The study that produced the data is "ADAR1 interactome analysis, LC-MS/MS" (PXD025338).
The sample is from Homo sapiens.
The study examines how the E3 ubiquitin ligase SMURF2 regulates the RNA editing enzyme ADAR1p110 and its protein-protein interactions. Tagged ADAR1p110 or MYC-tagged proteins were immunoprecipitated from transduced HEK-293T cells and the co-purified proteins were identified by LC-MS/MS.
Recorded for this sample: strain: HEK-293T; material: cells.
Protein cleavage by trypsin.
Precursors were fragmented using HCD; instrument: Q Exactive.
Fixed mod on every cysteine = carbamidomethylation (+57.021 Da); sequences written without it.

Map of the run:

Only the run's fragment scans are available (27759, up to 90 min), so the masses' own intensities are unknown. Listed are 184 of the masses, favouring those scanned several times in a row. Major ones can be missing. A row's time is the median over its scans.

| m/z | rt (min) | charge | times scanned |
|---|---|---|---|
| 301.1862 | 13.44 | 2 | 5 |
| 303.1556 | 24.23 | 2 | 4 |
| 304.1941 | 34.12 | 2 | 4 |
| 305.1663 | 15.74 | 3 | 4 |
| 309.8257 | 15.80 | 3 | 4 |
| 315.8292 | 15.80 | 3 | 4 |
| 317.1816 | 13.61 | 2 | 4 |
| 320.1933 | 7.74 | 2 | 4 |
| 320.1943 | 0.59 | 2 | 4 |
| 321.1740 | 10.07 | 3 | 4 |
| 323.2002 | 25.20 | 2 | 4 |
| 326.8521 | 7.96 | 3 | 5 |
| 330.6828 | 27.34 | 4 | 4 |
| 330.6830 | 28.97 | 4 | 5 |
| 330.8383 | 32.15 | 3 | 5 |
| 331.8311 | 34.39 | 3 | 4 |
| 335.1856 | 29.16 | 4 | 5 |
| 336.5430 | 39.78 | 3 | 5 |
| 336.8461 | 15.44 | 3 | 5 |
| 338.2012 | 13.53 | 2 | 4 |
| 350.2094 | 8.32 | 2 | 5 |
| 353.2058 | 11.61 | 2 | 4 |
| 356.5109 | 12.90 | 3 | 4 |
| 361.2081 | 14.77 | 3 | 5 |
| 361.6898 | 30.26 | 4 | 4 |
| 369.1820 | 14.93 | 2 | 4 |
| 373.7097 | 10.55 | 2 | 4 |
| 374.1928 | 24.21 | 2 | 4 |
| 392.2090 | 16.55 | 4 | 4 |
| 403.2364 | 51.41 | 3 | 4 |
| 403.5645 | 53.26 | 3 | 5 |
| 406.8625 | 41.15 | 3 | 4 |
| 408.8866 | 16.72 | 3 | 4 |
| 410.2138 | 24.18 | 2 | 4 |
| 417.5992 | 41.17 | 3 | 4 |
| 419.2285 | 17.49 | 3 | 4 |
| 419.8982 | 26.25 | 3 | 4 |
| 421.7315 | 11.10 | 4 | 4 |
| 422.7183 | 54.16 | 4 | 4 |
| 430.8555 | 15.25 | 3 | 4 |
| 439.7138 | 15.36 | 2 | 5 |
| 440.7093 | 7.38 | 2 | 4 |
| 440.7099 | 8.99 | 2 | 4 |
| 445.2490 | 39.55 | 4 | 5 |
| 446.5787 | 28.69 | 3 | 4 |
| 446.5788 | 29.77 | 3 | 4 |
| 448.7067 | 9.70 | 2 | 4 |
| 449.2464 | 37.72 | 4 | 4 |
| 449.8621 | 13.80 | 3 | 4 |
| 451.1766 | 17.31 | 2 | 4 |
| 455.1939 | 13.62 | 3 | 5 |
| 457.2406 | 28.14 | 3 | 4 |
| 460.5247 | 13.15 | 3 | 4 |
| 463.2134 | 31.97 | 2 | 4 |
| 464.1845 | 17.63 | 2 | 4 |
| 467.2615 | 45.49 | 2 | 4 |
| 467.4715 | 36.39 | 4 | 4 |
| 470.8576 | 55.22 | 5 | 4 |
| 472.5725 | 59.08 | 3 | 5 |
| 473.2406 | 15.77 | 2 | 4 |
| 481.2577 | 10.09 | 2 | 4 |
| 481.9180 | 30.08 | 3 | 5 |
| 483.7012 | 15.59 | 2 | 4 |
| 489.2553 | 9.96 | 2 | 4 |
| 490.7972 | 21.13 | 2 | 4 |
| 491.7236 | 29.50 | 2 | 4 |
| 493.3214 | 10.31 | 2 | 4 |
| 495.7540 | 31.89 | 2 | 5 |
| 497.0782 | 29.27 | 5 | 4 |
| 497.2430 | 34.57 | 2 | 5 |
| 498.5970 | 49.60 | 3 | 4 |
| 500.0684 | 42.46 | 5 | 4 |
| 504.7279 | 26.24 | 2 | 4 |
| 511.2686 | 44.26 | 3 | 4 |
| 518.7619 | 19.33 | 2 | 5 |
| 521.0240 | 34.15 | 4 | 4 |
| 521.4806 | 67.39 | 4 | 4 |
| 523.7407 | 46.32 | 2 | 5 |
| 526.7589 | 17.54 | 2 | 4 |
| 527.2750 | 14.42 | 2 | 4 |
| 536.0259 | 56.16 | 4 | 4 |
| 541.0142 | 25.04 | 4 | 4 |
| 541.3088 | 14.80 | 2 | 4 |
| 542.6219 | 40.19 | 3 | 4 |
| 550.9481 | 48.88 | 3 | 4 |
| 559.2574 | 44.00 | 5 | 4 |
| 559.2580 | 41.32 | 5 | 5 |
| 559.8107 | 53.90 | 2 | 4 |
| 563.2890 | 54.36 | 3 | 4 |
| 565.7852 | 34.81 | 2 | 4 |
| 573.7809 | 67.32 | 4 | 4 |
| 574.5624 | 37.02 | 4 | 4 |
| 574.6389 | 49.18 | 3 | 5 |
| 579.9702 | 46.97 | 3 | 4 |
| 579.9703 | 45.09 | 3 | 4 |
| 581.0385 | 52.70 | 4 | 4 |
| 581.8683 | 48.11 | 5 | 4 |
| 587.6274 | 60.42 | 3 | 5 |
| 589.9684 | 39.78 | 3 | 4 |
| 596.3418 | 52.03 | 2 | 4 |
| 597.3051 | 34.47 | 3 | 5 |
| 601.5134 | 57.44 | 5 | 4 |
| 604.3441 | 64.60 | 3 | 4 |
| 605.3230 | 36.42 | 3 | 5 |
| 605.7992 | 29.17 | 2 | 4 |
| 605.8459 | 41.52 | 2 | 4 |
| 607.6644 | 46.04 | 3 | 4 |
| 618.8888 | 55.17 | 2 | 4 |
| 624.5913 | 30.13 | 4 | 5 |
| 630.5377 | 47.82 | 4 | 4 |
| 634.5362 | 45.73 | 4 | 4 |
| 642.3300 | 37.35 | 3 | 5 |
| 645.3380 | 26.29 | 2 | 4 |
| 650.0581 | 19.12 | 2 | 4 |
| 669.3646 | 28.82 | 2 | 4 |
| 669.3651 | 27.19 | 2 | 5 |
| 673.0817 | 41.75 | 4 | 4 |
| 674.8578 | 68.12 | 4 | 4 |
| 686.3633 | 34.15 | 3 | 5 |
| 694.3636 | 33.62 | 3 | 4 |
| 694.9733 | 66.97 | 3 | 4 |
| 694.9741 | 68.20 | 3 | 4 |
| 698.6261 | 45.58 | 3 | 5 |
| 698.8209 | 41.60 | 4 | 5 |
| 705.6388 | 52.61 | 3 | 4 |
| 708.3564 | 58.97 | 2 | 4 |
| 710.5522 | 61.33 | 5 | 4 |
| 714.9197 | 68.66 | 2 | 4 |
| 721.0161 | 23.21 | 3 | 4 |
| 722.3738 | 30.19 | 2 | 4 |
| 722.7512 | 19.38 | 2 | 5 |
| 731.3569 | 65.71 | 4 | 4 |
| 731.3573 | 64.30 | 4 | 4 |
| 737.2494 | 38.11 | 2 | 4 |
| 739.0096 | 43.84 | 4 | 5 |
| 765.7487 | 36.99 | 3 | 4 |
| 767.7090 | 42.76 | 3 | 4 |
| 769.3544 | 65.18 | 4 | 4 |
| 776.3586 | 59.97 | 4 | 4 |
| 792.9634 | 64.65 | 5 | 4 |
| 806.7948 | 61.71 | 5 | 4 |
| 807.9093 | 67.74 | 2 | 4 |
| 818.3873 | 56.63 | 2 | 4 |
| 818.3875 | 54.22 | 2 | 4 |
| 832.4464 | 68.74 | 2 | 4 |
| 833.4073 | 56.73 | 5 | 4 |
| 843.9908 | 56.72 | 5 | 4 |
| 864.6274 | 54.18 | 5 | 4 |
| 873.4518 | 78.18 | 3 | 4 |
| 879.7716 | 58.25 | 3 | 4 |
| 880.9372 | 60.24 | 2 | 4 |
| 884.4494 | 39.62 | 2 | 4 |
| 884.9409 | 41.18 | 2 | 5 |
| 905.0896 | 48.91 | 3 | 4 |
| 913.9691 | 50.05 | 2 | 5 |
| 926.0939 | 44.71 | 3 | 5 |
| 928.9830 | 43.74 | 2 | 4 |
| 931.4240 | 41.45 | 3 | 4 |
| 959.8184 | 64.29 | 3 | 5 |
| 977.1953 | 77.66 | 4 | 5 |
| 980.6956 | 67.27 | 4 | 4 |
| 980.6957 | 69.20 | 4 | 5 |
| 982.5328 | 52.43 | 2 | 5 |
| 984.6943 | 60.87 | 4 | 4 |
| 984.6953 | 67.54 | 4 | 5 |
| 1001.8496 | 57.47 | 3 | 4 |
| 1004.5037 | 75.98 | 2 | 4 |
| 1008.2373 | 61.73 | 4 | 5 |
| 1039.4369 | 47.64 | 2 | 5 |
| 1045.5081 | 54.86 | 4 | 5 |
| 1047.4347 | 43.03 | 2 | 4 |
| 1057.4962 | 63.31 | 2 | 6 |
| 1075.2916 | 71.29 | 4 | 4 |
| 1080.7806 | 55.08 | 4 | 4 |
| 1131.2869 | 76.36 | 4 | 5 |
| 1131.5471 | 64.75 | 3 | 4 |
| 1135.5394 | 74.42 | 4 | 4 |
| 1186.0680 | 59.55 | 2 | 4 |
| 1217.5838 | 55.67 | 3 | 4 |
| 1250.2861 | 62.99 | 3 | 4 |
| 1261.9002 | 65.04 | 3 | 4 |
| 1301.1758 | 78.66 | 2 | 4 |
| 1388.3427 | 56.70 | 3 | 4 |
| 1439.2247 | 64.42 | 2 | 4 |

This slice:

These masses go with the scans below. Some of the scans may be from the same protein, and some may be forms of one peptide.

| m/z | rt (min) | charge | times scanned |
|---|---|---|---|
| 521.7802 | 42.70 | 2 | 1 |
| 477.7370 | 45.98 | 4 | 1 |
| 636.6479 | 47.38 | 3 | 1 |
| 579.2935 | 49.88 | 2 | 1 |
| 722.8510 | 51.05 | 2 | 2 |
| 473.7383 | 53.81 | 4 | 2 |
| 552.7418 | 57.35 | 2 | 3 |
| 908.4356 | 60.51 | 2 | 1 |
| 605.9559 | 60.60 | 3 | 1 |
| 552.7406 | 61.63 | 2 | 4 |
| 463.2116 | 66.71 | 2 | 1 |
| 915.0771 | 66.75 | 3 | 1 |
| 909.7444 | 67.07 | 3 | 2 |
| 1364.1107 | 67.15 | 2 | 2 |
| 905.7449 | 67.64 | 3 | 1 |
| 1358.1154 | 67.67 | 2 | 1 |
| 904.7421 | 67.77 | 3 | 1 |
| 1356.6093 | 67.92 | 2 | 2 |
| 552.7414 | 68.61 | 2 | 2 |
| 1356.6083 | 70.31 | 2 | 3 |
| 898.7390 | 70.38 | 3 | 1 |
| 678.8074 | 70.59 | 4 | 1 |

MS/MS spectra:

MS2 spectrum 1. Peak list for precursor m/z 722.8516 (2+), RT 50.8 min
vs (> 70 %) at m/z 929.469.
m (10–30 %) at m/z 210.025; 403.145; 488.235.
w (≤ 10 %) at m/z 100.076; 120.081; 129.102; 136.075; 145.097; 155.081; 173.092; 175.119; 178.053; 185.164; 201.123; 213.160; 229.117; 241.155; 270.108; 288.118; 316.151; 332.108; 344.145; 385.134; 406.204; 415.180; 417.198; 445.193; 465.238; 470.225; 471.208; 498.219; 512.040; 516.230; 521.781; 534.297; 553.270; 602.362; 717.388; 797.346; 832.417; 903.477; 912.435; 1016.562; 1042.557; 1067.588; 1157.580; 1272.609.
Sequence: ATDDIPDDLNSIR (prob. 0.99)
From: Double-stranded RNA-specific adenosine deaminase (ADAR, P55265)
Peak labels: a2 145.10 | b2-H2O 155.08 | b2 173.09 | y1 175.12 | int(SI) 201.12 | int(DI) 229.12 | b3-H2O 270.11 | b3 288.12 | int(TDD) 332.11 | int(DDI) 344.15 | b4-H2O 385.13 | b4 403.15 | int(TDDI) 445.19 | y8 2+ 465.24 | a5 488.24 | b5-H2O 498.22 | b5 516.23 | y9 2+ 521.78 | y5 602.36 | y6 717.39 | y7 832.42 | y8-NH3 912.44 | y8 929.47 | y9 1042.56 | y10 1157.58 | y11 1272.61

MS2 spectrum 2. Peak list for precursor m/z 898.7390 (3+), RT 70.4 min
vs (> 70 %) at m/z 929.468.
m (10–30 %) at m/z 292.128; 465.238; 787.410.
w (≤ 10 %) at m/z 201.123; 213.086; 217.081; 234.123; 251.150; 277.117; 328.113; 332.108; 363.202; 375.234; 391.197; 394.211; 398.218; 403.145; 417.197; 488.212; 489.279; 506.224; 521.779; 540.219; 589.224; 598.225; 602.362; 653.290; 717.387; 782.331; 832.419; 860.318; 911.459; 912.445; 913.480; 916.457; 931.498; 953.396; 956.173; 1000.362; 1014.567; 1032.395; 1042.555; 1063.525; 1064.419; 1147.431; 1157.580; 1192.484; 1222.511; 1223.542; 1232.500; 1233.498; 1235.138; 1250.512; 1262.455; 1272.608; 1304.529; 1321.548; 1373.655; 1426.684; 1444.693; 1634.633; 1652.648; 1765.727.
Against scan 1, the neutral mass is about 1249.51 Da heavier. Shared peaks include that scan's y6, y7, y8, y8 2+, y9, y9 2+, y10 and y11. Moved by the same mass: that scan's b4 to 1652.65 (b15 here), b5 to 1765.73 (b16 here).
Sequence: AGYVDFENGQ(-17.03)WATDDIPDDLNSIR (prob. 0.55) / AGYVDFEN(-17.03)GQWATDDIPDDLNSIR (prob. 0.15)
From: Double-stranded RNA-specific adenosine deaminase (ADAR, P55265), if the peptide is right
Peak labels, assuming the first: int(SI) 201.12 | int(PD) 213.09 | int(TD) 217.08 | int(FE) 277.12 | b3 292.13 | int(PDD) 328.11 | int(TDD) 332.11 | a4 363.20 | y3 375.23 | b4 391.20 | int(ATDD) 403.15 | y8 2+ 465.24 | b5-H2O 488.21 | y4 489.28 | b5 506.22 | y9 2+ 521.78 | y5 602.36 | b6 653.29 | y6 717.39 | b7 782.33 | y7 832.42 | y8-H2O 911.46 | y8-NH3 912.45 | y8 929.47 | b9 953.40 | y9 1042.56 | y10 1157.58 | a11 1222.51 | b11-H2O 1232.50 | b11-H2O M+1 1233.50 | b11 1250.51 | y11 1272.61 | b12-NH3 1304.53 | b12 1321.55 | y12 1373.66 | y13-H2O 1426.68 | y13 1444.69 | b15-H2O 1634.63 | b15 1652.65 | b16 1765.73

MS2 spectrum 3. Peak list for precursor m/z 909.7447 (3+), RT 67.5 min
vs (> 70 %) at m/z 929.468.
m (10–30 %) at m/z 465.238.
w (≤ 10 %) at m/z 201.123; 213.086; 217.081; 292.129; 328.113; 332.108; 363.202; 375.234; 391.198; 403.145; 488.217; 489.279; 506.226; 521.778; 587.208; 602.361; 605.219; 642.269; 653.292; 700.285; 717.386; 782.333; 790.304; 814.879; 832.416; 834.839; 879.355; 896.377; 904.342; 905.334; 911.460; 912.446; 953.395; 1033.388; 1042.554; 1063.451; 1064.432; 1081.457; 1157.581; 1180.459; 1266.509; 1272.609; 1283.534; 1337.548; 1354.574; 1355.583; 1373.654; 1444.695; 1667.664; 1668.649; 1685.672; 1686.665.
Compared with scan 1, this peptide measures about 1282.52 Da heavier. Shared peaks include that scan's y6, y7, y8, y8 2+, y9, y9 2+, y10 and y11. Shifted by that mass: scan 1's b4 to 1685.67 (b15 here).
Sequence: AGYVDFENGQW(+15.99)ATDDIPDDLNSIR (prob. 0.90)
From: Double-stranded RNA-specific adenosine deaminase (ADAR, P55265)
Peak labels: int(SI) 201.12 | int(PD) 213.09 | int(TD) 217.08 | b3 292.13 | int(PDD) 328.11 | int(TDD) 332.11 | a4 363.20 | y3 375.23 | b4 391.20 | int(ATDD) 403.15 | y8 2+ 465.24 | b5-H2O 488.22 | y4 489.28 | b5 506.23 | y9 2+ 521.78 | y5 602.36 | int(PDDLNS) 642.27 | b6 653.29 | y6 717.39 | b7 782.33 | y14-H2O 2+ 814.88 | y7 832.42 | b8-NH3 879.36 | b8 896.38 | y8-H2O 911.46 | y8-NH3 912.45 | y8 929.47 | b9 953.40 | y9 1042.55 | b10-H2O 1063.45 | b10-NH3 1064.43 | b10 1081.46 | y10 1157.58 | b11-NH3 1266.51 | y11 1272.61 | b11 1283.53 | b12-NH3 1337.55 | b12 1354.57 | b12 M+1 1355.58 | y12 1373.65 | y13 1444.70 | b15-H2O 1667.66 | b15-NH3 1668.65 | b15 1685.67 | b15 M+1 1686.67

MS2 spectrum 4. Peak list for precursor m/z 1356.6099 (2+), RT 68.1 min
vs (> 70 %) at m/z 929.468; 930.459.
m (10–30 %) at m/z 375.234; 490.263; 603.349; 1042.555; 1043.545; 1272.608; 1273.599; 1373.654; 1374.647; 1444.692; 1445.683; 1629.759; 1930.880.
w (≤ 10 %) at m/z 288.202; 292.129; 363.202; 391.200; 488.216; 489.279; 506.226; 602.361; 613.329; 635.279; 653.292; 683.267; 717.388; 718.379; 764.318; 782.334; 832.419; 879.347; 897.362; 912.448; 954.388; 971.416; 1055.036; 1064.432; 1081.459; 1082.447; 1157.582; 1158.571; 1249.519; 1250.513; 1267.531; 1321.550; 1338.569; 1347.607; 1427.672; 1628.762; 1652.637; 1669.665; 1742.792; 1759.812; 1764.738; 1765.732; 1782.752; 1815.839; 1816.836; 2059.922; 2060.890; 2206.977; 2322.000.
Sequence: AGYVDFEN(+0.98)GQWATDDIPDDLNSIR (prob. 0.40) / AGYVDFENGQWATDDIPDDLN(+0.98)SIR (prob. 0.30)
From: Double-stranded RNA-specific adenosine deaminase (ADAR, P55265), if the peptide is right
Peak labels, assuming the first: y2 288.20 | b3 292.13 | a4 363.20 | y3 375.23 | b4 391.20 | b5-H2O 488.22 | y4 489.28 | b5 506.23 | y5 602.36 | b6-H2O 635.28 | b6 653.29 | y6 717.39 | b7-H2O 764.32 | b7 782.33 | y7 832.42 | b8-H2O 879.35 | b8 897.36 | y8-NH3 912.45 | y8 929.47 | b9 954.39 | y9 1042.56 | b10-H2O 1064.43 | b10 1082.45 | y10 1157.58 | b11-H2O 1250.51 | y11 1272.61 | b12-H2O 1321.55 | precursor-H2O 2+ 1347.61 | y12 1373.65 | y13-NH3 1427.67 | y13 1444.69 | b15-H2O 1652.64 | b16-H2O 1765.73 | y16 1815.84 | y16 M+1 1816.84 | y17 1930.88 | y18 2059.92 | y19 2206.98 | y20 2322.00

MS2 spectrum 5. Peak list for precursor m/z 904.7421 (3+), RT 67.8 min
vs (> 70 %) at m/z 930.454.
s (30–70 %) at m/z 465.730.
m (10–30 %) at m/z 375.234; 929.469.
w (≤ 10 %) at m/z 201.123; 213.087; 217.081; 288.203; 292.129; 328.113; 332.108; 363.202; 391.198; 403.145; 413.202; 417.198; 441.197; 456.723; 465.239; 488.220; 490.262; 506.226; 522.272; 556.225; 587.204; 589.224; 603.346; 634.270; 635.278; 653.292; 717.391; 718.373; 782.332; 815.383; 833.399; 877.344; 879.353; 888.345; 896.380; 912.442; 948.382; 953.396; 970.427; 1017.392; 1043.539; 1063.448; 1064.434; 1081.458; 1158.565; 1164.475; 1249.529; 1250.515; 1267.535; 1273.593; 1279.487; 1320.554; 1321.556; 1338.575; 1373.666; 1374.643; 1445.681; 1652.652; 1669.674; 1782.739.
Relative to scan 3, the neutral mass is about 15.01 Da lighter. The peaks in common include scan 3's b4, b5, b6, b7, b8, b9, b10 and y3.
Sequence: AGYVDFENGQWATDDIPDDLN(+0.98)SIR (prob. 0.99)
From: Double-stranded RNA-specific adenosine deaminase (ADAR, P55265)
Peak labels: int(SI) 201.12 | int(PD) 213.09 | int(TD) 217.08 | y2 288.20 | b3 292.13 | int(PDD) 328.11 | int(TDD) 332.11 | a4 363.20 | y3 375.23 | b4 391.20 | int(ATDD) 403.15 | int(DDIP) 441.20 | y8-H2O 2+ 456.72 | y8 2+ 465.73 | y4 490.26 | b5 506.23 | y9 2+ 522.27 | int(PDDLN(+0.98)) 556.23 | y5 603.35 | b6-H2O 635.28 | b6 653.29 | y6 718.37 | b7 782.33 | y7-H2O 815.38 | y7 833.40 | b8-NH3 879.35 | b8 896.38 | y8-H2O 912.44 | y8 930.45 | b9 953.40 | y9 1043.54 | b10-H2O 1063.45 | b10-NH3 1064.43 | b10 1081.46 | y10 1158.57 | b11-H2O 1249.53 | b11-NH3 1250.52 | b11 1267.54 | y11 1273.59 | b12-H2O 1320.55 | b12-NH3 1321.56 | b12 1338.58 | y12 1374.64 | y13 1445.68 | b15-NH3 1652.65 | b15 1669.67

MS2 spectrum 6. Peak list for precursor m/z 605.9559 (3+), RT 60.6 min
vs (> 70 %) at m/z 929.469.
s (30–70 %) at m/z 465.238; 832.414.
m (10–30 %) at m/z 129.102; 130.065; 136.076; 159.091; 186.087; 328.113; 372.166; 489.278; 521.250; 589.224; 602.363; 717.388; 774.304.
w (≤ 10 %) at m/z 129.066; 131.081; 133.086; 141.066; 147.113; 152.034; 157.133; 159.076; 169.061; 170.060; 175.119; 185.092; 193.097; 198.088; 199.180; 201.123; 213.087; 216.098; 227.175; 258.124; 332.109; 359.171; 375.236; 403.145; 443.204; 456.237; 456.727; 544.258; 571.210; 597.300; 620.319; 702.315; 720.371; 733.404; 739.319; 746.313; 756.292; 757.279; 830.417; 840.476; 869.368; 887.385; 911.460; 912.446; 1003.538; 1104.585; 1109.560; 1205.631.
Against scan 1, the neutral mass is about 371.16 Da heavier. Recurring here: scan 1's y1, y5, y6, y7, y8 and y8 2+. Moved by the same mass: that scan's b4 to 774.30 (b7 here), b5 to 887.39 (b8 here).
Sequence: GQWATDDIPDDLNSIR (prob. 0.99)
From: Double-stranded RNA-specific adenosine deaminase (ADAR, P55265)
Peak labels: W immonium 159.09 | b2-NH3 169.06 | y1 175.12 | int(PD-CO) 185.09 | b2 186.09 | int(SI) 201.12 | int(PD) 213.09 | int(WA) 258.12 | int(PDD) 328.11 | int(TDD) 332.11 | int(WAT) 359.17 | b3 372.17 | y3 375.24 | int(ATDD) 403.15 | b4 443.20 | y8-H2O 2+ 456.24 | y8-NH3 2+ 456.73 | y8 2+ 465.24 | y4 489.28 | y14 3+ 544.26 | y5 602.36 | y6 717.39 | a7 746.31 | b7-H2O 756.29 | b7-NH3 757.28 | b7 774.30 | y7 832.41 | b8 887.39 | y8-H2O 911.46 | y8-NH3 912.45 | y8 929.47

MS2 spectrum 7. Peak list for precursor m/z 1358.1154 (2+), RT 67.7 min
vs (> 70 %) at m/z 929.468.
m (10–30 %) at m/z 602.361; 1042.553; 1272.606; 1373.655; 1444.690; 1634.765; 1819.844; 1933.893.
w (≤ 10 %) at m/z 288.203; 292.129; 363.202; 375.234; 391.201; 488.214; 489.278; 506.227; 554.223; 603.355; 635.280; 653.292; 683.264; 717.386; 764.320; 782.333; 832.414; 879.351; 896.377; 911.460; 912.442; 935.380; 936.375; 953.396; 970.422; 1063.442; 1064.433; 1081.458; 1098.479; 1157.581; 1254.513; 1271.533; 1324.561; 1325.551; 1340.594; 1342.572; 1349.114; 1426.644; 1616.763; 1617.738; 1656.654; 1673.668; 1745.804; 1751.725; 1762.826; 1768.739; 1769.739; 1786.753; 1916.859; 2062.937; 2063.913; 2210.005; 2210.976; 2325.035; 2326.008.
Relative to scan 5, this peptide measures about 3.01 Da heavier. Recurring here: scan 5's b5, b6, b7, b8, b9, b10, y2 and y3.
Sequence: AGYVDFENGQW(+3.99)ATDDIPDDLNSIR (prob. 0.90)
From: Double-stranded RNA-specific adenosine deaminase (ADAR, P55265)
Peak labels: y2 288.20 | b3 292.13 | a4 363.20 | y3 375.23 | b4 391.20 | b5-H2O 488.21 | y4 489.28 | b5 506.23 | y5 602.36 | b6-H2O 635.28 | b6 653.29 | y6 717.39 | b7-H2O 764.32 | b7 782.33 | y7 832.41 | b8-NH3 879.35 | b8 896.38 | y8-H2O 911.46 | y8-NH3 912.44 | y8 929.47 | b9-NH3 936.38 | b9 953.40 | y9 1042.55 | b10-H2O 1063.44 | b10-NH3 1064.43 | b10 1081.46 | y10 1157.58 | b11-NH3 1254.51 | b11 1271.53 | y11 1272.61 | b12-H2O 1324.56 | b12-NH3 1325.55 | b12 1342.57 | precursor-H2O 2+ 1349.11 | y12 1373.66 | y13 1444.69 | y14-H2O 1616.76 | y14-NH3 1617.74 | y14 1634.77 | b15-NH3 1656.65 | b15 1673.67 | y15-NH3 1745.80 | y15 1762.83 | b16-H2O 1768.74 | b16-NH3 1769.74 | b16 1786.75 | y16 1819.84 | y17-NH3 1916.86 | y17 1933.89 | y18 2062.94 | y19 2210.01 | y20 2325.04

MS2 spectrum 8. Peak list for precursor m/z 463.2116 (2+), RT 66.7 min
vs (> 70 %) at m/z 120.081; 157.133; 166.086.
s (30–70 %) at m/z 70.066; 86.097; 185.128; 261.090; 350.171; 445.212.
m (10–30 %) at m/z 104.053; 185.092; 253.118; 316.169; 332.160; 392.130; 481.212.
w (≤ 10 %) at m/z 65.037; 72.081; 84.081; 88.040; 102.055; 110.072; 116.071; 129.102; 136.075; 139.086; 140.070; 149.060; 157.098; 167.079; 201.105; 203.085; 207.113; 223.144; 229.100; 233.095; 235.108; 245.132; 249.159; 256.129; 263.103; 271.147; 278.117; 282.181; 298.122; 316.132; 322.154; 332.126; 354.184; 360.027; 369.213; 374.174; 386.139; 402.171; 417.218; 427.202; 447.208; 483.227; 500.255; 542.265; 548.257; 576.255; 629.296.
Sequence: AIMEMPSF (prob. 0.99)
From: Double-stranded RNA-specific adenosine deaminase (ADAR, P55265)
Peak labels: P immonium 70.07 | L/I immonium 86.10 | E immonium 102.06 | M immonium 104.05 | F immonium 120.08 | int(PS-CO) 157.10 | a2 157.13 | y1 166.09 | int(PS) 185.09 | b2 185.13 | int(MP-CO) 201.11 | int(MP) 229.10 | int(ME-CO) 233.10 | y2-H2O 235.11 | int(IM) 245.13 | y2 253.12 | int(ME) 261.09 | int(MPS-H2O) 298.12 | int(MPS) 316.13 | b3 316.17 | y3-H2O 332.16 | y3 350.17 | int(IME) 374.17 | int(MEM) 392.13 | a4 417.22 | b4-H2O 427.20 | b4 445.21 | y4 481.21 | a5 548.26 | b5 576.26

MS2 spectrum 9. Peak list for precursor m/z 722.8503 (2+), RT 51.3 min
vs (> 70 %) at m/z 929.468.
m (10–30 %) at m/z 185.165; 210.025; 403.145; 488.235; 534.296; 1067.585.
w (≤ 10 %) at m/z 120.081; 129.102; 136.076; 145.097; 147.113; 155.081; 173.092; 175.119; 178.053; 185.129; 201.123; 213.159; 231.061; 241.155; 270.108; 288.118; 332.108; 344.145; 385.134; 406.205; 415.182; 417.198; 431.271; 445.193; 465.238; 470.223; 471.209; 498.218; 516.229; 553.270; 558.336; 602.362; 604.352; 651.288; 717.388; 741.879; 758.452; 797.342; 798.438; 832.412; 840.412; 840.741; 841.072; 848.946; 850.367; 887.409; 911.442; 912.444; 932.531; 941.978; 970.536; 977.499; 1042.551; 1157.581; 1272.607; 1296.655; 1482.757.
The same precursor as scan 1. Recurring here: scan 1's y5, y6, y7, y8, y8 2+, y9, y10 and y11.
Sequence: ATDDIPDDLNSIR (prob. 0.99)
From: Double-stranded RNA-specific adenosine deaminase (ADAR, P55265)
Peak labels: a2 145.10 | b2-H2O 155.08 | b2 173.09 | y1 175.12 | int(SI) 201.12 | int(DD) 231.06 | b3-H2O 270.11 | b3 288.12 | int(TDD) 332.11 | int(DDI) 344.15 | b4-H2O 385.13 | b4 403.15 | int(TDDI) 445.19 | y8 2+ 465.24 | a5 488.24 | b5-H2O 498.22 | b5 516.23 | y5 602.36 | y6 717.39 | y7 832.41 | y8-NH3 912.44 | y8 929.47 | y9 1042.55 | y10 1157.58 | y11 1272.61

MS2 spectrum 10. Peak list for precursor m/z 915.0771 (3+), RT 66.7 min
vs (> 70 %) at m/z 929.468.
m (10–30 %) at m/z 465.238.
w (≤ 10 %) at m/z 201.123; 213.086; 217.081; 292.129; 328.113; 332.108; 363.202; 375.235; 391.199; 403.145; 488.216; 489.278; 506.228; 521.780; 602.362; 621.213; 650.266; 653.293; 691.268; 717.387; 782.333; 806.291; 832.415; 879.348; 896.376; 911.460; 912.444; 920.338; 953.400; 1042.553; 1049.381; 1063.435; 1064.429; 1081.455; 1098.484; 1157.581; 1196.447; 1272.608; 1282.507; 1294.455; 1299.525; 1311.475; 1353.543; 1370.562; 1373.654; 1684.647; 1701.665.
Compared with scan 3, this peptide measures about 16.00 Da heavier. Shared peaks include scan 3's y7, y8, y8 2+, y9, y9 2+, y10, y11 and y12. Shifted by that mass: that scan's b11 to 1299.53, b12 to 1370.56, b15 to 1701.67.
Sequence: AGYVDFENGQW(+31.99)ATDDIPDDLNSIR (prob. 0.90)
From: Double-stranded RNA-specific adenosine deaminase (ADAR, P55265)
Peak labels: int(SI) 201.12 | int(PD) 213.09 | int(TD) 217.08 | b3 292.13 | int(PDD) 328.11 | int(TDD) 332.11 | a4 363.20 | y3 375.24 | b4 391.20 | int(ATDD) 403.15 | y8 2+ 465.24 | b5-H2O 488.22 | y4 489.28 | b5 506.23 | y9 2+ 521.78 | y5 602.36 | b6 653.29 | y6 717.39 | b7 782.33 | y7 832.42 | b8-NH3 879.35 | b8 896.38 | y8-H2O 911.46 | y8-NH3 912.44 | y8 929.47 | b9 953.40 | y9 1042.55 | b10-NH3 1064.43 | b10 1081.46 | y10 1157.58 | y11 1272.61 | b11-NH3 1282.51 | b11 1299.53 | b12-NH3 1353.54 | b12 1370.56 | y12 1373.65 | b15-NH3 1684.65 | b15 1701.67

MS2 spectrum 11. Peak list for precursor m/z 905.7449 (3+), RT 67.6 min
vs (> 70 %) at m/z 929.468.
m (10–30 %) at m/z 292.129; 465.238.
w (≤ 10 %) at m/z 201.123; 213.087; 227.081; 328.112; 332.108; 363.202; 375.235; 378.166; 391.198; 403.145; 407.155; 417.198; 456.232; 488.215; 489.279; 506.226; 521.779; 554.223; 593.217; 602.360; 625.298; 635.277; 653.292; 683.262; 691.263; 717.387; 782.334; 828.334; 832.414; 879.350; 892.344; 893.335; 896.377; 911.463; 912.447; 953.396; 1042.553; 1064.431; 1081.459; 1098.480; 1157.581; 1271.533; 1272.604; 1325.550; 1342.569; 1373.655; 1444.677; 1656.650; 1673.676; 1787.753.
Same neutral mass as scan 7, in a different charge state and at about the same time. Shared peaks include scan 7's y6, y7, y8, y9, y10, y11, y12 and y13.
Sequence: AGYVDFENGQW(+3.99)ATDDIPDDLNSIR (prob. 0.90)
From: Double-stranded RNA-specific adenosine deaminase (ADAR, P55265)
Peak labels: int(SI) 201.12 | int(PD) 213.09 | b3 292.13 | int(PDD) 328.11 | int(TDD) 332.11 | a4 363.20 | y3 375.24 | int(YVD) 378.17 | b4 391.20 | int(ATDD) 403.15 | y8-H2O 2+ 456.23 | y8 2+ 465.24 | b5-H2O 488.22 | y4 489.28 | b5 506.23 | y9 2+ 521.78 | y5 602.36 | a6 625.30 | b6-H2O 635.28 | b6 653.29 | y6 717.39 | b7 782.33 | y7 832.41 | b8-NH3 879.35 | b8 896.38 | y8-H2O 911.46 | y8-NH3 912.45 | y8 929.47 | b9 953.40 | y9 1042.55 | b10-NH3 1064.43 | b10 1081.46 | y10 1157.58 | b11 1271.53 | y11 1272.60 | b12-NH3 1325.55 | b12 1342.57 | y12 1373.66 | y13 1444.68 | b15-NH3 1656.65 | b15 1673.68

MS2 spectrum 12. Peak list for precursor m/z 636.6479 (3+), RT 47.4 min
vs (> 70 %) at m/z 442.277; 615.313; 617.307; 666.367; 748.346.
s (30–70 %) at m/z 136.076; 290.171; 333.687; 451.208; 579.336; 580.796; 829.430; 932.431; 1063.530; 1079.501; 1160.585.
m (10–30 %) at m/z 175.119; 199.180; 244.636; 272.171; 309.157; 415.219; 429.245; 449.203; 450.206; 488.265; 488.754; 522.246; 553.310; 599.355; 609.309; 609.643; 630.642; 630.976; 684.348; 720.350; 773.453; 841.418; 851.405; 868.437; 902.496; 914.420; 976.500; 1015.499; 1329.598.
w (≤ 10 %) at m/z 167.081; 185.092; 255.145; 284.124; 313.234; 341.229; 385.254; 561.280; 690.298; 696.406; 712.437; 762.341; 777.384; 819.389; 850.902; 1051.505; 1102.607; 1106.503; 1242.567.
Sequence: RAIM(+15.99)EMPSFYSHGLPR (prob. 0.99)
From: Double-stranded RNA-specific adenosine deaminase (ADAR, P55265)
Peak labels: Y immonium 136.08 | int(PS-H2O) 167.08 | y1 175.12 | int(PS) 185.09 | b4 2+ 244.64 | y2-NH3 255.15 | y2 272.17 | y5 2+ 290.17 | b5 2+ 309.16 | a3 313.23 | y6 2+ 333.69 | b3 341.23 | y3 385.25 | y7 2+ 415.22 | y4 442.28 | b4 488.27 | y8 2+ 488.75 | b5-CH4SO 553.31 | y5 579.34 | y10 2+ 580.80 | precursor-CH4SO 3+ 615.31 | b5 617.31 | precursor-H2O 3+ 630.64 | precursor-NH3 3+ 630.98 | y6 666.37 | b6-CH4SO 684.35 | a6 720.35 | b6 748.35 | b13 2+ 762.34 | y7 829.43 | b8-CH4SO 868.44 | b8-H2O 914.42 | b8 932.43 | y8 976.50 | b9-CH4SO 1015.50 | a9 1051.51 | y9 1063.53 | b9 1079.50 | y10 1160.59 | b10 1242.57 | b11 1329.60

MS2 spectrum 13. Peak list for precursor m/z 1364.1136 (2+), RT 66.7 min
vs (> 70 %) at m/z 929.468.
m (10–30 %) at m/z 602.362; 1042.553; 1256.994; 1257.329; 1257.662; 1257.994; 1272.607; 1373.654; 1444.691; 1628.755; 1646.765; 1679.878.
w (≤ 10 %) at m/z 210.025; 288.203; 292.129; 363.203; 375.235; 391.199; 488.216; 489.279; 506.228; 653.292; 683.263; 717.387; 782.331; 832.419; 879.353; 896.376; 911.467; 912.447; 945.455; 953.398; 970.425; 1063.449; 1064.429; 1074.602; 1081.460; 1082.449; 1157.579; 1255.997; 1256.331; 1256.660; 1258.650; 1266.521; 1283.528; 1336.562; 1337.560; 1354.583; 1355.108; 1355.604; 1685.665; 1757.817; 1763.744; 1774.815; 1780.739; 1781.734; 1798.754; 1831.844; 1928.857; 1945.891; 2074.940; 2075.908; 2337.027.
Same neutral mass as scan 3, in a different charge state. The peaks in common include scan 3's y6, y7, y8, y9, y10, y11, y12 and y13.
Sequence: AGYVDFENGQW(+15.99)ATDDIPDDLNSIR (prob. 0.90)
From: Double-stranded RNA-specific adenosine deaminase (ADAR, P55265)
Peak labels: y2 288.20 | b3 292.13 | a4 363.20 | y3 375.24 | b4 391.20 | b5-H2O 488.22 | y4 489.28 | b5 506.23 | y5 602.36 | b6 653.29 | y6 717.39 | b7 782.33 | y7 832.42 | b8-NH3 879.35 | b8 896.38 | y8-H2O 911.47 | y8-NH3 912.45 | y8 929.47 | b9 953.40 | y9 1042.55 | b10-H2O 1063.45 | b10-NH3 1064.43 | b10 1081.46 | y10 1157.58 | y11 1272.61 | b11 1283.53 | b12-H2O 1336.56 | b12-H2O M+1 1337.56 | b12 1354.58 | precursor-H2O 2+ 1355.11 | precursor-NH3 2+ 1355.60 | y12 1373.65 | y13 1444.69 | y14-H2O 1628.76 | y14 1646.77 | b15 1685.67 | y15 1774.82 | b16-H2O 1780.74 | b16-NH3 1781.73 | b16 1798.75 | y16 1831.84 | y17-NH3 1928.86 | y17 1945.89 | y18 2074.94 | y20 2337.03

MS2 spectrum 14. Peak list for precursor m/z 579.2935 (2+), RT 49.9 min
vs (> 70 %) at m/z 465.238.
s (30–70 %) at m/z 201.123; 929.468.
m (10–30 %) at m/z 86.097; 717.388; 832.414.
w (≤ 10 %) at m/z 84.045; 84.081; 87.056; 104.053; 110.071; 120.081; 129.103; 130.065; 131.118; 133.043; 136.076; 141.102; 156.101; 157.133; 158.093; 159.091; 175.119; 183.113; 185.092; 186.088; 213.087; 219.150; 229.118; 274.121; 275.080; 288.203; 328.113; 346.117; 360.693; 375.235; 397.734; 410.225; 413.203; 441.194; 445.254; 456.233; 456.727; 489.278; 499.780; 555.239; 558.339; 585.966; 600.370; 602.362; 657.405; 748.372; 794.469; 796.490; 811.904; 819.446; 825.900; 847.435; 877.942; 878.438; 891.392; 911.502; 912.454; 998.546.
Against scan 9, this peptide measures about 287.11 Da lighter. Recurring here: scan 9's y1, y5, y6, y7, y8 and y8 2+. Moved by the same mass: that scan's b5 to 229.12 (b2 here).
Sequence: DIPDDLNSIR (prob. 0.99)
From: Double-stranded RNA-specific adenosine deaminase (ADAR, P55265)
Peak labels: L/I immonium 86.10 | N immonium 87.06 | y1-NH3 158.09 | y1 175.12 | int(PD-CO) 185.09 | a2 201.12 | int(PD) 213.09 | b2 229.12 | y2 288.20 | int(PDD) 328.11 | y3 375.24 | a4 413.20 | b4 441.19 | y8-H2O 2+ 456.23 | y8-NH3 2+ 456.73 | y8 2+ 465.24 | y4 489.28 | int(PDDLN) 555.24 | y5 602.36 | y6 717.39 | y7 832.41 | y8 929.47

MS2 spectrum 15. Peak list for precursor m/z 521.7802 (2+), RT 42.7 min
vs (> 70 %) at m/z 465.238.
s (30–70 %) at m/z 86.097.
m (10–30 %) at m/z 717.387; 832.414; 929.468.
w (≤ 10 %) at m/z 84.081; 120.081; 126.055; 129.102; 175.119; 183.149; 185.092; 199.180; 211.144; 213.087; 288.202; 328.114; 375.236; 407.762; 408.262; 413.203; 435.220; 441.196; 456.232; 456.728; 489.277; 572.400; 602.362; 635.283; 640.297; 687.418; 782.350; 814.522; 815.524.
Relative to scan 14, this peptide measures about 115.03 Da lighter. Shared peaks include scan 14's y2, y3, y4, y5, y6, y7, y8 and y8 2+.
Sequence: IPDDLNSIR (prob. 0.99)
From: Double-stranded RNA-specific adenosine deaminase (ADAR, P55265)
Peak labels: L/I immonium 86.10 | y1 175.12 | a2 183.15 | int(PD-CO) 185.09 | b2 211.14 | int(PD) 213.09 | y2 288.20 | int(PDD) 328.11 | y3 375.24 | a4 413.20 | b4 441.20 | y8-H2O 2+ 456.23 | y8-NH3 2+ 456.73 | y8 2+ 465.24 | y4 489.28 | y5 602.36 | y6 717.39 | y7 832.41 | y8 929.47

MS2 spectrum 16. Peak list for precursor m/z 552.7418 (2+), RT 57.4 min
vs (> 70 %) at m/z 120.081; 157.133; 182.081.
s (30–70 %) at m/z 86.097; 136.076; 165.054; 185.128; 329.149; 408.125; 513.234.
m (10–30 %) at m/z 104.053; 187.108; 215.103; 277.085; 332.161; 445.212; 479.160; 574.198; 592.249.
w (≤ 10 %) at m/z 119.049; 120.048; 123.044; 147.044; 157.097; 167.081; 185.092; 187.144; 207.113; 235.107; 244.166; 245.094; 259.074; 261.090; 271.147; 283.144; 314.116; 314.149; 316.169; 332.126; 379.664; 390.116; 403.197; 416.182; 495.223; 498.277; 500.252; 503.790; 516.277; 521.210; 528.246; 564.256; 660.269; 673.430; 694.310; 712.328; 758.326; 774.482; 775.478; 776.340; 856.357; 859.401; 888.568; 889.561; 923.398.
Relative to scan 8, this peptide measures about 179.06 Da heavier. Recurring here: that scan's b2, b3 and b4. Shifted by that mass: scan 8's y4 to 660.27 (y5 here).
Sequence: AIMEM(+15.99)PSFY (prob. 0.99)
From: Double-stranded RNA-specific adenosine deaminase (ADAR, P55265)
Peak labels: L/I immonium 86.10 | M immonium 104.05 | F immonium 120.08 | Y immonium 136.08 | int(PS-CO) 157.10 | a2 157.13 | int(PS-H2O) 167.08 | y1 182.08 | int(PS) 185.09 | b2 185.13 | int(SF-CO) 207.11 | int(SF) 235.11 | int(M(+15.99)P) 245.09 | int(EM(+15.99)-H2O) 259.07 | int(ME) 261.09 | int(EM(+15.99)) 277.09 | int(M(+15.99)PS-H2O) 314.12 | int(PSF-H2O) 314.15 | b3 316.17 | y2 329.15 | int(M(+15.99)PS) 332.13 | int(PSF) 332.16 | int(MEM(+15.99)-H2O) 390.12 | int(MEM(+15.99)) 408.13 | y3 416.18 | b4 445.21 | y4-H2O 495.22 | y4 513.23 | int(IMEM(+15.99)) 521.21 | b5-CH4SO 528.25 | b5 592.25 | y5 660.27 | b7-CH4SO 712.33 | b7-H2O 758.33 | y7-CH4SO 856.36 | b8-CH4SO 859.40 | b8 923.40

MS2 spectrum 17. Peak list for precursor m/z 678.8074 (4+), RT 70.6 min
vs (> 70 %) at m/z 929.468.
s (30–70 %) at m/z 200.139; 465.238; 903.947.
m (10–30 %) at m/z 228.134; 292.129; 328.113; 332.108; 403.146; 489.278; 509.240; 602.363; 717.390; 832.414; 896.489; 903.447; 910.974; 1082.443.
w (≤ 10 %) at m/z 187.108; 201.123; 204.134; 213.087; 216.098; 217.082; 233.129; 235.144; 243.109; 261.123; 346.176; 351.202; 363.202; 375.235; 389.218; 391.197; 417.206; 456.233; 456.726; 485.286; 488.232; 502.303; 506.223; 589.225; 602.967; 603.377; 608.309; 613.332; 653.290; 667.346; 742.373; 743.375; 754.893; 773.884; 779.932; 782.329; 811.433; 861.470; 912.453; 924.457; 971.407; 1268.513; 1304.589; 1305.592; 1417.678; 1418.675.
The same neutral mass as scan 5, in a different charge state, but 3 min later. A modification may sit on another residue here, which would move the fragments between the two sites. Recurring here: that scan's b3, b4, b5, b6, b7 and y3.
Sequence: AGYVDFEN(+0.98)GQWATDDIPDDLNSIR (prob. 0.90)
From: Double-stranded RNA-specific adenosine deaminase (ADAR, P55265)
Peak labels: int(LN-CO) 200.14 | int(SI) 201.12 | int(PD) 213.09 | int(TD) 217.08 | int(LN) 228.13 | b3 292.13 | int(PDD) 328.11 | int(TDD) 332.11 | a4 363.20 | y3 375.24 | b4 391.20 | int(ATDD) 403.15 | y8-H2O 2+ 456.23 | y8-NH3 2+ 456.73 | y8 2+ 465.24 | y4 489.28 | b5 506.22 | y5 602.36 | b6 653.29 | y6 717.39 | b7 782.33 | y7 832.41 | y8 929.47 | b10 1082.44 | b11 1268.51

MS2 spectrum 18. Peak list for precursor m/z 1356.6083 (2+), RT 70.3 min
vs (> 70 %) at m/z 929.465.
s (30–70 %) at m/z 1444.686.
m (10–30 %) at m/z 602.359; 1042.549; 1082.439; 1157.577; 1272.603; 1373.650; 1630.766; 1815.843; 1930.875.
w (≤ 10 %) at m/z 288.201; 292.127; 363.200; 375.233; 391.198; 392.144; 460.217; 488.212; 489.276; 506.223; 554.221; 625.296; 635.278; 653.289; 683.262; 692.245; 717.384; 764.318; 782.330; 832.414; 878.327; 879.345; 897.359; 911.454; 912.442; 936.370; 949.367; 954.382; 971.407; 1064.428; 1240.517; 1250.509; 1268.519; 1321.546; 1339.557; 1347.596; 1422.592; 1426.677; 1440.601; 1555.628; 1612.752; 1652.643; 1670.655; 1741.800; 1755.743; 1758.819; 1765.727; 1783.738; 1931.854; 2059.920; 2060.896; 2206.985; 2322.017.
Same neutral mass as scan 17, at another charge and at about the same time. Recurring here: scan 17's b10, b11, y3, y4, y5, y6, y7 and y8.
Sequence: AGYVDFEN(+0.98)GQWATDDIPDDLNSIR (prob. 0.99)
From: Double-stranded RNA-specific adenosine deaminase (ADAR, P55265)
Peak labels: y2 288.20 | b3 292.13 | a4 363.20 | y3 375.23 | b4 391.20 | int(DFE) 392.14 | b5-H2O 488.21 | y4 489.28 | b5 506.22 | y5 602.36 | a6 625.30 | b6-H2O 635.28 | b6 653.29 | y6 717.38 | b7-H2O 764.32 | b7 782.33 | y7 832.41 | b8-H2O 879.35 | b8 897.36 | y8-H2O 911.45 | y8-NH3 912.44 | y8 929.47 | b9-H2O 936.37 | b9 954.38 | y9 1042.55 | b10-H2O 1064.43 | b10 1082.44 | y10 1157.58 | a11 1240.52 | b11-H2O 1250.51 | b11 1268.52 | y11 1272.60 | b12-H2O 1321.55 | b12 1339.56 | precursor-H2O 2+ 1347.60 | y12 1373.65 | b13-H2O 1422.59 | y13-H2O 1426.68 | b13 1440.60 | y13 1444.69 | b14 1555.63 | y14-H2O 1612.75 | y14 1630.77 | b15-H2O 1652.64 | b15 1670.66 | y15-NH3 1741.80 | a16 1755.74 | y15 1758.82 | b16-H2O 1765.73 | b16 1783.74 | y16 1815.84 | y17 1930.88 | y18 2059.92 | y19 2206.99 | y20 2322.02

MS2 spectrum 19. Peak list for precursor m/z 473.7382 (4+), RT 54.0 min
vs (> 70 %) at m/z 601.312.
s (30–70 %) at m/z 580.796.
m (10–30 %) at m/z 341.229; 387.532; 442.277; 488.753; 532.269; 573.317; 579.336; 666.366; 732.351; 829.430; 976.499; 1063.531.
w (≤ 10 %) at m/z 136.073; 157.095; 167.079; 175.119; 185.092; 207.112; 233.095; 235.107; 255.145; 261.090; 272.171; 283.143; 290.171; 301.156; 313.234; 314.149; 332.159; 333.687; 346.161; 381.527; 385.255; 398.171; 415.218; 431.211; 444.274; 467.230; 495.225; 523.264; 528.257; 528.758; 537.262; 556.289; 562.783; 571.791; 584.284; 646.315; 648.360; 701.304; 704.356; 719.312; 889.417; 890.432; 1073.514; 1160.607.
Against scan 12, this peptide measures about 16.00 Da lighter. Recurring here: scan 12's y6, y6 2+, y7, y7 2+, y8, y8 2+, y9 and y10 2+. Shifted by that mass, divided by the ion's charge: scan 12's b5 to 601.31, b5 2+ to 301.16, b6 to 732.35.
Sequence: RAIMEMPSFYSHGLPR (prob. 0.99)
From: Double-stranded RNA-specific adenosine deaminase (ADAR, P55265)
Peak labels: Y immonium 136.07 | y1 175.12 | int(PS) 185.09 | int(SF-CO) 207.11 | int(ME-CO) 233.10 | int(SF) 235.11 | y2-NH3 255.15 | int(ME) 261.09 | y2 272.17 | y5 2+ 290.17 | b5 2+ 301.16 | a3 313.23 | int(PSF-H2O) 314.15 | int(PSF) 332.16 | y6 2+ 333.69 | b3 341.23 | y3 385.26 | y10 3+ 387.53 | int(SFY) 398.17 | y7 2+ 415.22 | y11 3+ 431.21 | y4 442.28 | y8 2+ 488.75 | int(PSFY) 495.23 | y9-H2O 2+ 523.26 | y9 2+ 532.27 | y10-H2O 2+ 571.79 | a5 573.32 | y5 579.34 | y10 2+ 580.80 | b5-NH3 584.28 | b5 601.31 | y11 2+ 646.32 | y6-H2O 648.36 | y6 666.37 | a6 704.36 | int(PSFYSH) 719.31 | b6 732.35 | y7 829.43 | y8 976.50 | y9 1063.53

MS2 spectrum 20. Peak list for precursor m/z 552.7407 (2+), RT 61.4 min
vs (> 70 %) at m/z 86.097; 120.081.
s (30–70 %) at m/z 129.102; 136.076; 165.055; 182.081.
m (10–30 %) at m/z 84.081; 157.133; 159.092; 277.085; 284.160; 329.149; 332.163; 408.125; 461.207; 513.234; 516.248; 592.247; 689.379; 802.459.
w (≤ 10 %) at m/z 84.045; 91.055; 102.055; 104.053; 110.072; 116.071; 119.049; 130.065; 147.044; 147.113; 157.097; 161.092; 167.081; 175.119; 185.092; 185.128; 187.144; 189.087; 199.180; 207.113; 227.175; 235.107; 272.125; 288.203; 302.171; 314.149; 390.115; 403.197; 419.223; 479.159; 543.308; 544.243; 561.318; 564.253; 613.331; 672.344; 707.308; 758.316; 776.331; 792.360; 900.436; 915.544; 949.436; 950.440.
Same precursor as scan 16, but 4 min later. A modification may sit on another residue here, which would move the fragments between the two sites. The peaks in common include scan 16's b2, b5, y1, y2 and y4.
Sequence: AIM(+15.99)EMPSFY (prob. 0.99)
From: Double-stranded RNA-specific adenosine deaminase (ADAR, P55265)
Peak labels: E-H2O immonium 84.05 | L/I immonium 86.10 | E immonium 102.06 | M immonium 104.05 | F immonium 120.08 | Y immonium 136.08 | int(PS-CO) 157.10 | a2 157.13 | int(PS-H2O) 167.08 | y1 182.08 | int(PS) 185.09 | b2 185.13 | int(SF-CO) 207.11 | int(SF) 235.11 | int(M(+15.99)E) 277.09 | y2 329.15 | b3 332.16 | int(M(+15.99)EM-H2O) 390.12 | int(M(+15.99)EM) 408.13 | b4 461.21 | y4 513.23 | a5 564.25 | b5 592.25 | b7-H2O 758.32 | b7 776.33

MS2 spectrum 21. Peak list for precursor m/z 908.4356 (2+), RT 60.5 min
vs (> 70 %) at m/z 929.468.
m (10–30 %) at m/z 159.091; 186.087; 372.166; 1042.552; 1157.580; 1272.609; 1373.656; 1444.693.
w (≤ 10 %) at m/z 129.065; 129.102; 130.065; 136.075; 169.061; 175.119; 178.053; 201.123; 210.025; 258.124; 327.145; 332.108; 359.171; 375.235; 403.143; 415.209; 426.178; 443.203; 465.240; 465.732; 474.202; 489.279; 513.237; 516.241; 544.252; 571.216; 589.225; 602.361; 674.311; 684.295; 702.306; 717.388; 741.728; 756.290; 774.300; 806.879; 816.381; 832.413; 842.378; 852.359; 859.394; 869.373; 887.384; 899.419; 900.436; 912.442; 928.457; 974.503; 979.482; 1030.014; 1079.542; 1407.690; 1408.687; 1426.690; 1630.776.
Same neutral mass as scan 6, at another charge and at about the same time. Shared peaks include scan 6's y1, y3, y4, y5, y6, y7, y8 and y8 2+.
Sequence: GQWATDDIPDDLNSIR (prob. 0.90)
From: Double-stranded RNA-specific adenosine deaminase (ADAR, P55265)
Peak labels: W immonium 159.09 | b2-NH3 169.06 | y1 175.12 | b2 186.09 | int(SI) 201.12 | int(WA) 258.12 | int(TDD) 332.11 | int(WAT) 359.17 | b3 372.17 | y3 375.24 | int(ATDD) 403.14 | a4 415.21 | b4-NH3 426.18 | b4 443.20 | y8 2+ 465.24 | y4 489.28 | b5 544.25 | y5 602.36 | y6 717.39 | b7-H2O 756.29 | b7 774.30 | y14-H2O 2+ 806.88 | y7 832.41 | a8 859.39 | b8-H2O 869.37 | b8 887.38 | precursor-H2O 2+ 899.42 | y8-NH3 912.44 | y8 929.47 | y9 1042.55 | y10 1157.58 | y11 1272.61 | y12 1373.66 | y13-H2O 1426.69 | y13 1444.69 | y14 1630.78

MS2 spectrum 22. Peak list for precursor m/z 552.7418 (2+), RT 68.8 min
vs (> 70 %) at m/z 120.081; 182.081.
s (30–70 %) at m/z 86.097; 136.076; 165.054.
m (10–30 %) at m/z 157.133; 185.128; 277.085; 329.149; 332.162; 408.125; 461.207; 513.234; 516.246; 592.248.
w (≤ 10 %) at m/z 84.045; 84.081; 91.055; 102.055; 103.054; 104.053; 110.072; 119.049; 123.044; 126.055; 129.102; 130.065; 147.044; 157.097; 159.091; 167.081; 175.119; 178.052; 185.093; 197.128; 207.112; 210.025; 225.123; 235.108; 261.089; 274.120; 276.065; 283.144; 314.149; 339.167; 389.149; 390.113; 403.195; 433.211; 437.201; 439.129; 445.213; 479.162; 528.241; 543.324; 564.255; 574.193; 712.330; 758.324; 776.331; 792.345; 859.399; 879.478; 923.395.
The same precursor as scan 16, but 11 min later. A modification may sit on another residue here, which would move the fragments between the two sites. Recurring here: scan 16's b2, b5, b8, y1, y2 and y4.
Sequence: AIM(+15.99)EMPSFY (prob. 0.95)
From: Double-stranded RNA-specific adenosine deaminase (ADAR, P55265)
Peak labels: E-H2O immonium 84.05 | L/I immonium 86.10 | E immonium 102.06 | M immonium 104.05 | F immonium 120.08 | Y immonium 136.08 | int(PS-CO) 157.10 | a2 157.13 | int(PS-H2O) 167.08 | y1 182.08 | int(PS) 185.09 | b2 185.13 | int(SF-CO) 207.11 | int(SF) 235.11 | int(EM) 261.09 | int(M(+15.99)E) 277.09 | y2 329.15 | b3 332.16 | int(M(+15.99)EM-H2O) 390.11 | int(M(+15.99)EM) 408.13 | a4 433.21 | b4 461.21 | y4 513.23 | a5 564.26 | b5 592.25 | b7-CH4SO 712.33 | b7-H2O 758.32 | b7 776.33 | b8-CH4SO 859.40 | b8 923.40

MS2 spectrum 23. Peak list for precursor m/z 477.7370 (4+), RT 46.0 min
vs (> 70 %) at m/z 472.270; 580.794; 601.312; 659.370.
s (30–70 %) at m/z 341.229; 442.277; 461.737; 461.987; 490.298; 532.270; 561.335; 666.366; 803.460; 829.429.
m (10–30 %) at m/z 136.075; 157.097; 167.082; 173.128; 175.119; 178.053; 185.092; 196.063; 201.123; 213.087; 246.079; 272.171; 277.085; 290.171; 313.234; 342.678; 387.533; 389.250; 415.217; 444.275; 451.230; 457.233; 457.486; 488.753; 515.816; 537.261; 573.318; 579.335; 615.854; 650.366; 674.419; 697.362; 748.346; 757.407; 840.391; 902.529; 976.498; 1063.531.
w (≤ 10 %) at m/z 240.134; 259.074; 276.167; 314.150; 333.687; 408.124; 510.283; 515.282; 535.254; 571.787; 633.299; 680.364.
The same neutral mass as scan 12, in a different charge state. A modification may sit on another residue here, which would move the fragments between the two sites. The peaks in common include scan 12's y6, y6 2+, y7, y7 2+, y8, y8 2+, y9 and y10 2+.
Sequence: RAIMEM(+15.99)PSFYSHGLPR (prob. 0.99)
From: Double-stranded RNA-specific adenosine deaminase (ADAR, P55265)
Peak labels: Y immonium 136.08 | int(PS-CO) 157.10 | int(PS-H2O) 167.08 | y1 175.12 | int(PS) 185.09 | int(EM(+15.99)-H2O) 259.07 | y2 272.17 | int(EM(+15.99)) 277.09 | y5 2+ 290.17 | a3 313.23 | y6 2+ 333.69 | b3 341.23 | y10 3+ 387.53 | int(MEM(+15.99)) 408.12 | y7 2+ 415.22 | y4 442.28 | a4 444.28 | precursor-CH4SO 4+ 461.74 | precursor-CH4SO 4+ M+1 461.99 | b4 472.27 | y8 2+ 488.75 | y9 2+ 532.27 | y10-H2O 2+ 571.79 | a5 573.32 | y5 579.34 | y10 2+ 580.79 | b5 601.31 | y6 666.37 | b6 748.35 | y7 829.43 | y8 976.50 | y9 1063.53

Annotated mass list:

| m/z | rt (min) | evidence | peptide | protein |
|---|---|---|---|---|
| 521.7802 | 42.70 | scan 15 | IPDDLNSIR | ADAR |
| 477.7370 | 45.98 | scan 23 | RAIMEM(+15.99)PSFYSHGLPR | ADAR |
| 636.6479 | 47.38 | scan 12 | RAIM(+15.99)EMPSFYSHGLPR | ADAR |
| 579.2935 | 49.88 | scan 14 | DIPDDLNSIR | ADAR |
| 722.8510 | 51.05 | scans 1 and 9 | ATDDIPDDLNSIR | ADAR |
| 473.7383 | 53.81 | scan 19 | RAIMEMPSFYSHGLPR | ADAR |
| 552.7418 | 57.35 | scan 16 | AIMEM(+15.99)PSFY | ADAR |
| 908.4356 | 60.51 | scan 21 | GQWATDDIPDDLNSIR | ADAR |
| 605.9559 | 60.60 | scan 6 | GQWATDDIPDDLNSIR | ADAR |
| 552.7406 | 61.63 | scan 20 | AIM(+15.99)EMPSFY | ADAR |
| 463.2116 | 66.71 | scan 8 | AIMEMPSF | ADAR |
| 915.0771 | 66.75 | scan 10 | AGYVDFENGQW(+31.99)ATDDIPDDLNSIR | ADAR |
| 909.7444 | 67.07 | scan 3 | AGYVDFENGQW(+15.99)ATDDIPDDLNSIR | ADAR |
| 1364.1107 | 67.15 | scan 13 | AGYVDFENGQW(+15.99)ATDDIPDDLNSIR | ADAR |
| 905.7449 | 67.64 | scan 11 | AGYVDFENGQW(+3.99)ATDDIPDDLNSIR | ADAR |
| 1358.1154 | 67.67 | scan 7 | AGYVDFENGQW(+3.99)ATDDIPDDLNSIR | ADAR |
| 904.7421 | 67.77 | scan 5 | AGYVDFENGQWATDDIPDDLN(+0.98)SIR | ADAR |
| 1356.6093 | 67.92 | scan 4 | AGYVDFEN(+0.98)GQWATDDIPDDLNSIR (only a guess) | ADAR, if the peptide is right |
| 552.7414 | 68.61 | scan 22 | AIM(+15.99)EMPSFY | ADAR |
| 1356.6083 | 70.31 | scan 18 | AGYVDFEN(+0.98)GQWATDDIPDDLNSIR | ADAR |
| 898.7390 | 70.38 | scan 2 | AGYVDFENGQ(-17.03)WATDDIPDDLNSIR (uncertain) | ADAR, if the peptide is right |
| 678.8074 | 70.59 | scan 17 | AGYVDFEN(+0.98)GQWATDDIPDDLNSIR | ADAR |

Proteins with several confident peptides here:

- Scans 1, 3, 5, 6, 7, 8, 9, 10, 11, 12, 13, 14, 15, 16, 17, 18, 19, 20, 21, 22 and 23: 8 peptides of Double-stranded RNA-specific adenosine deaminase (ADAR, P55265). These scans cover residues 444-467 and 474-489 of its 1226 residues. Scans 2 and 4 may belong here too.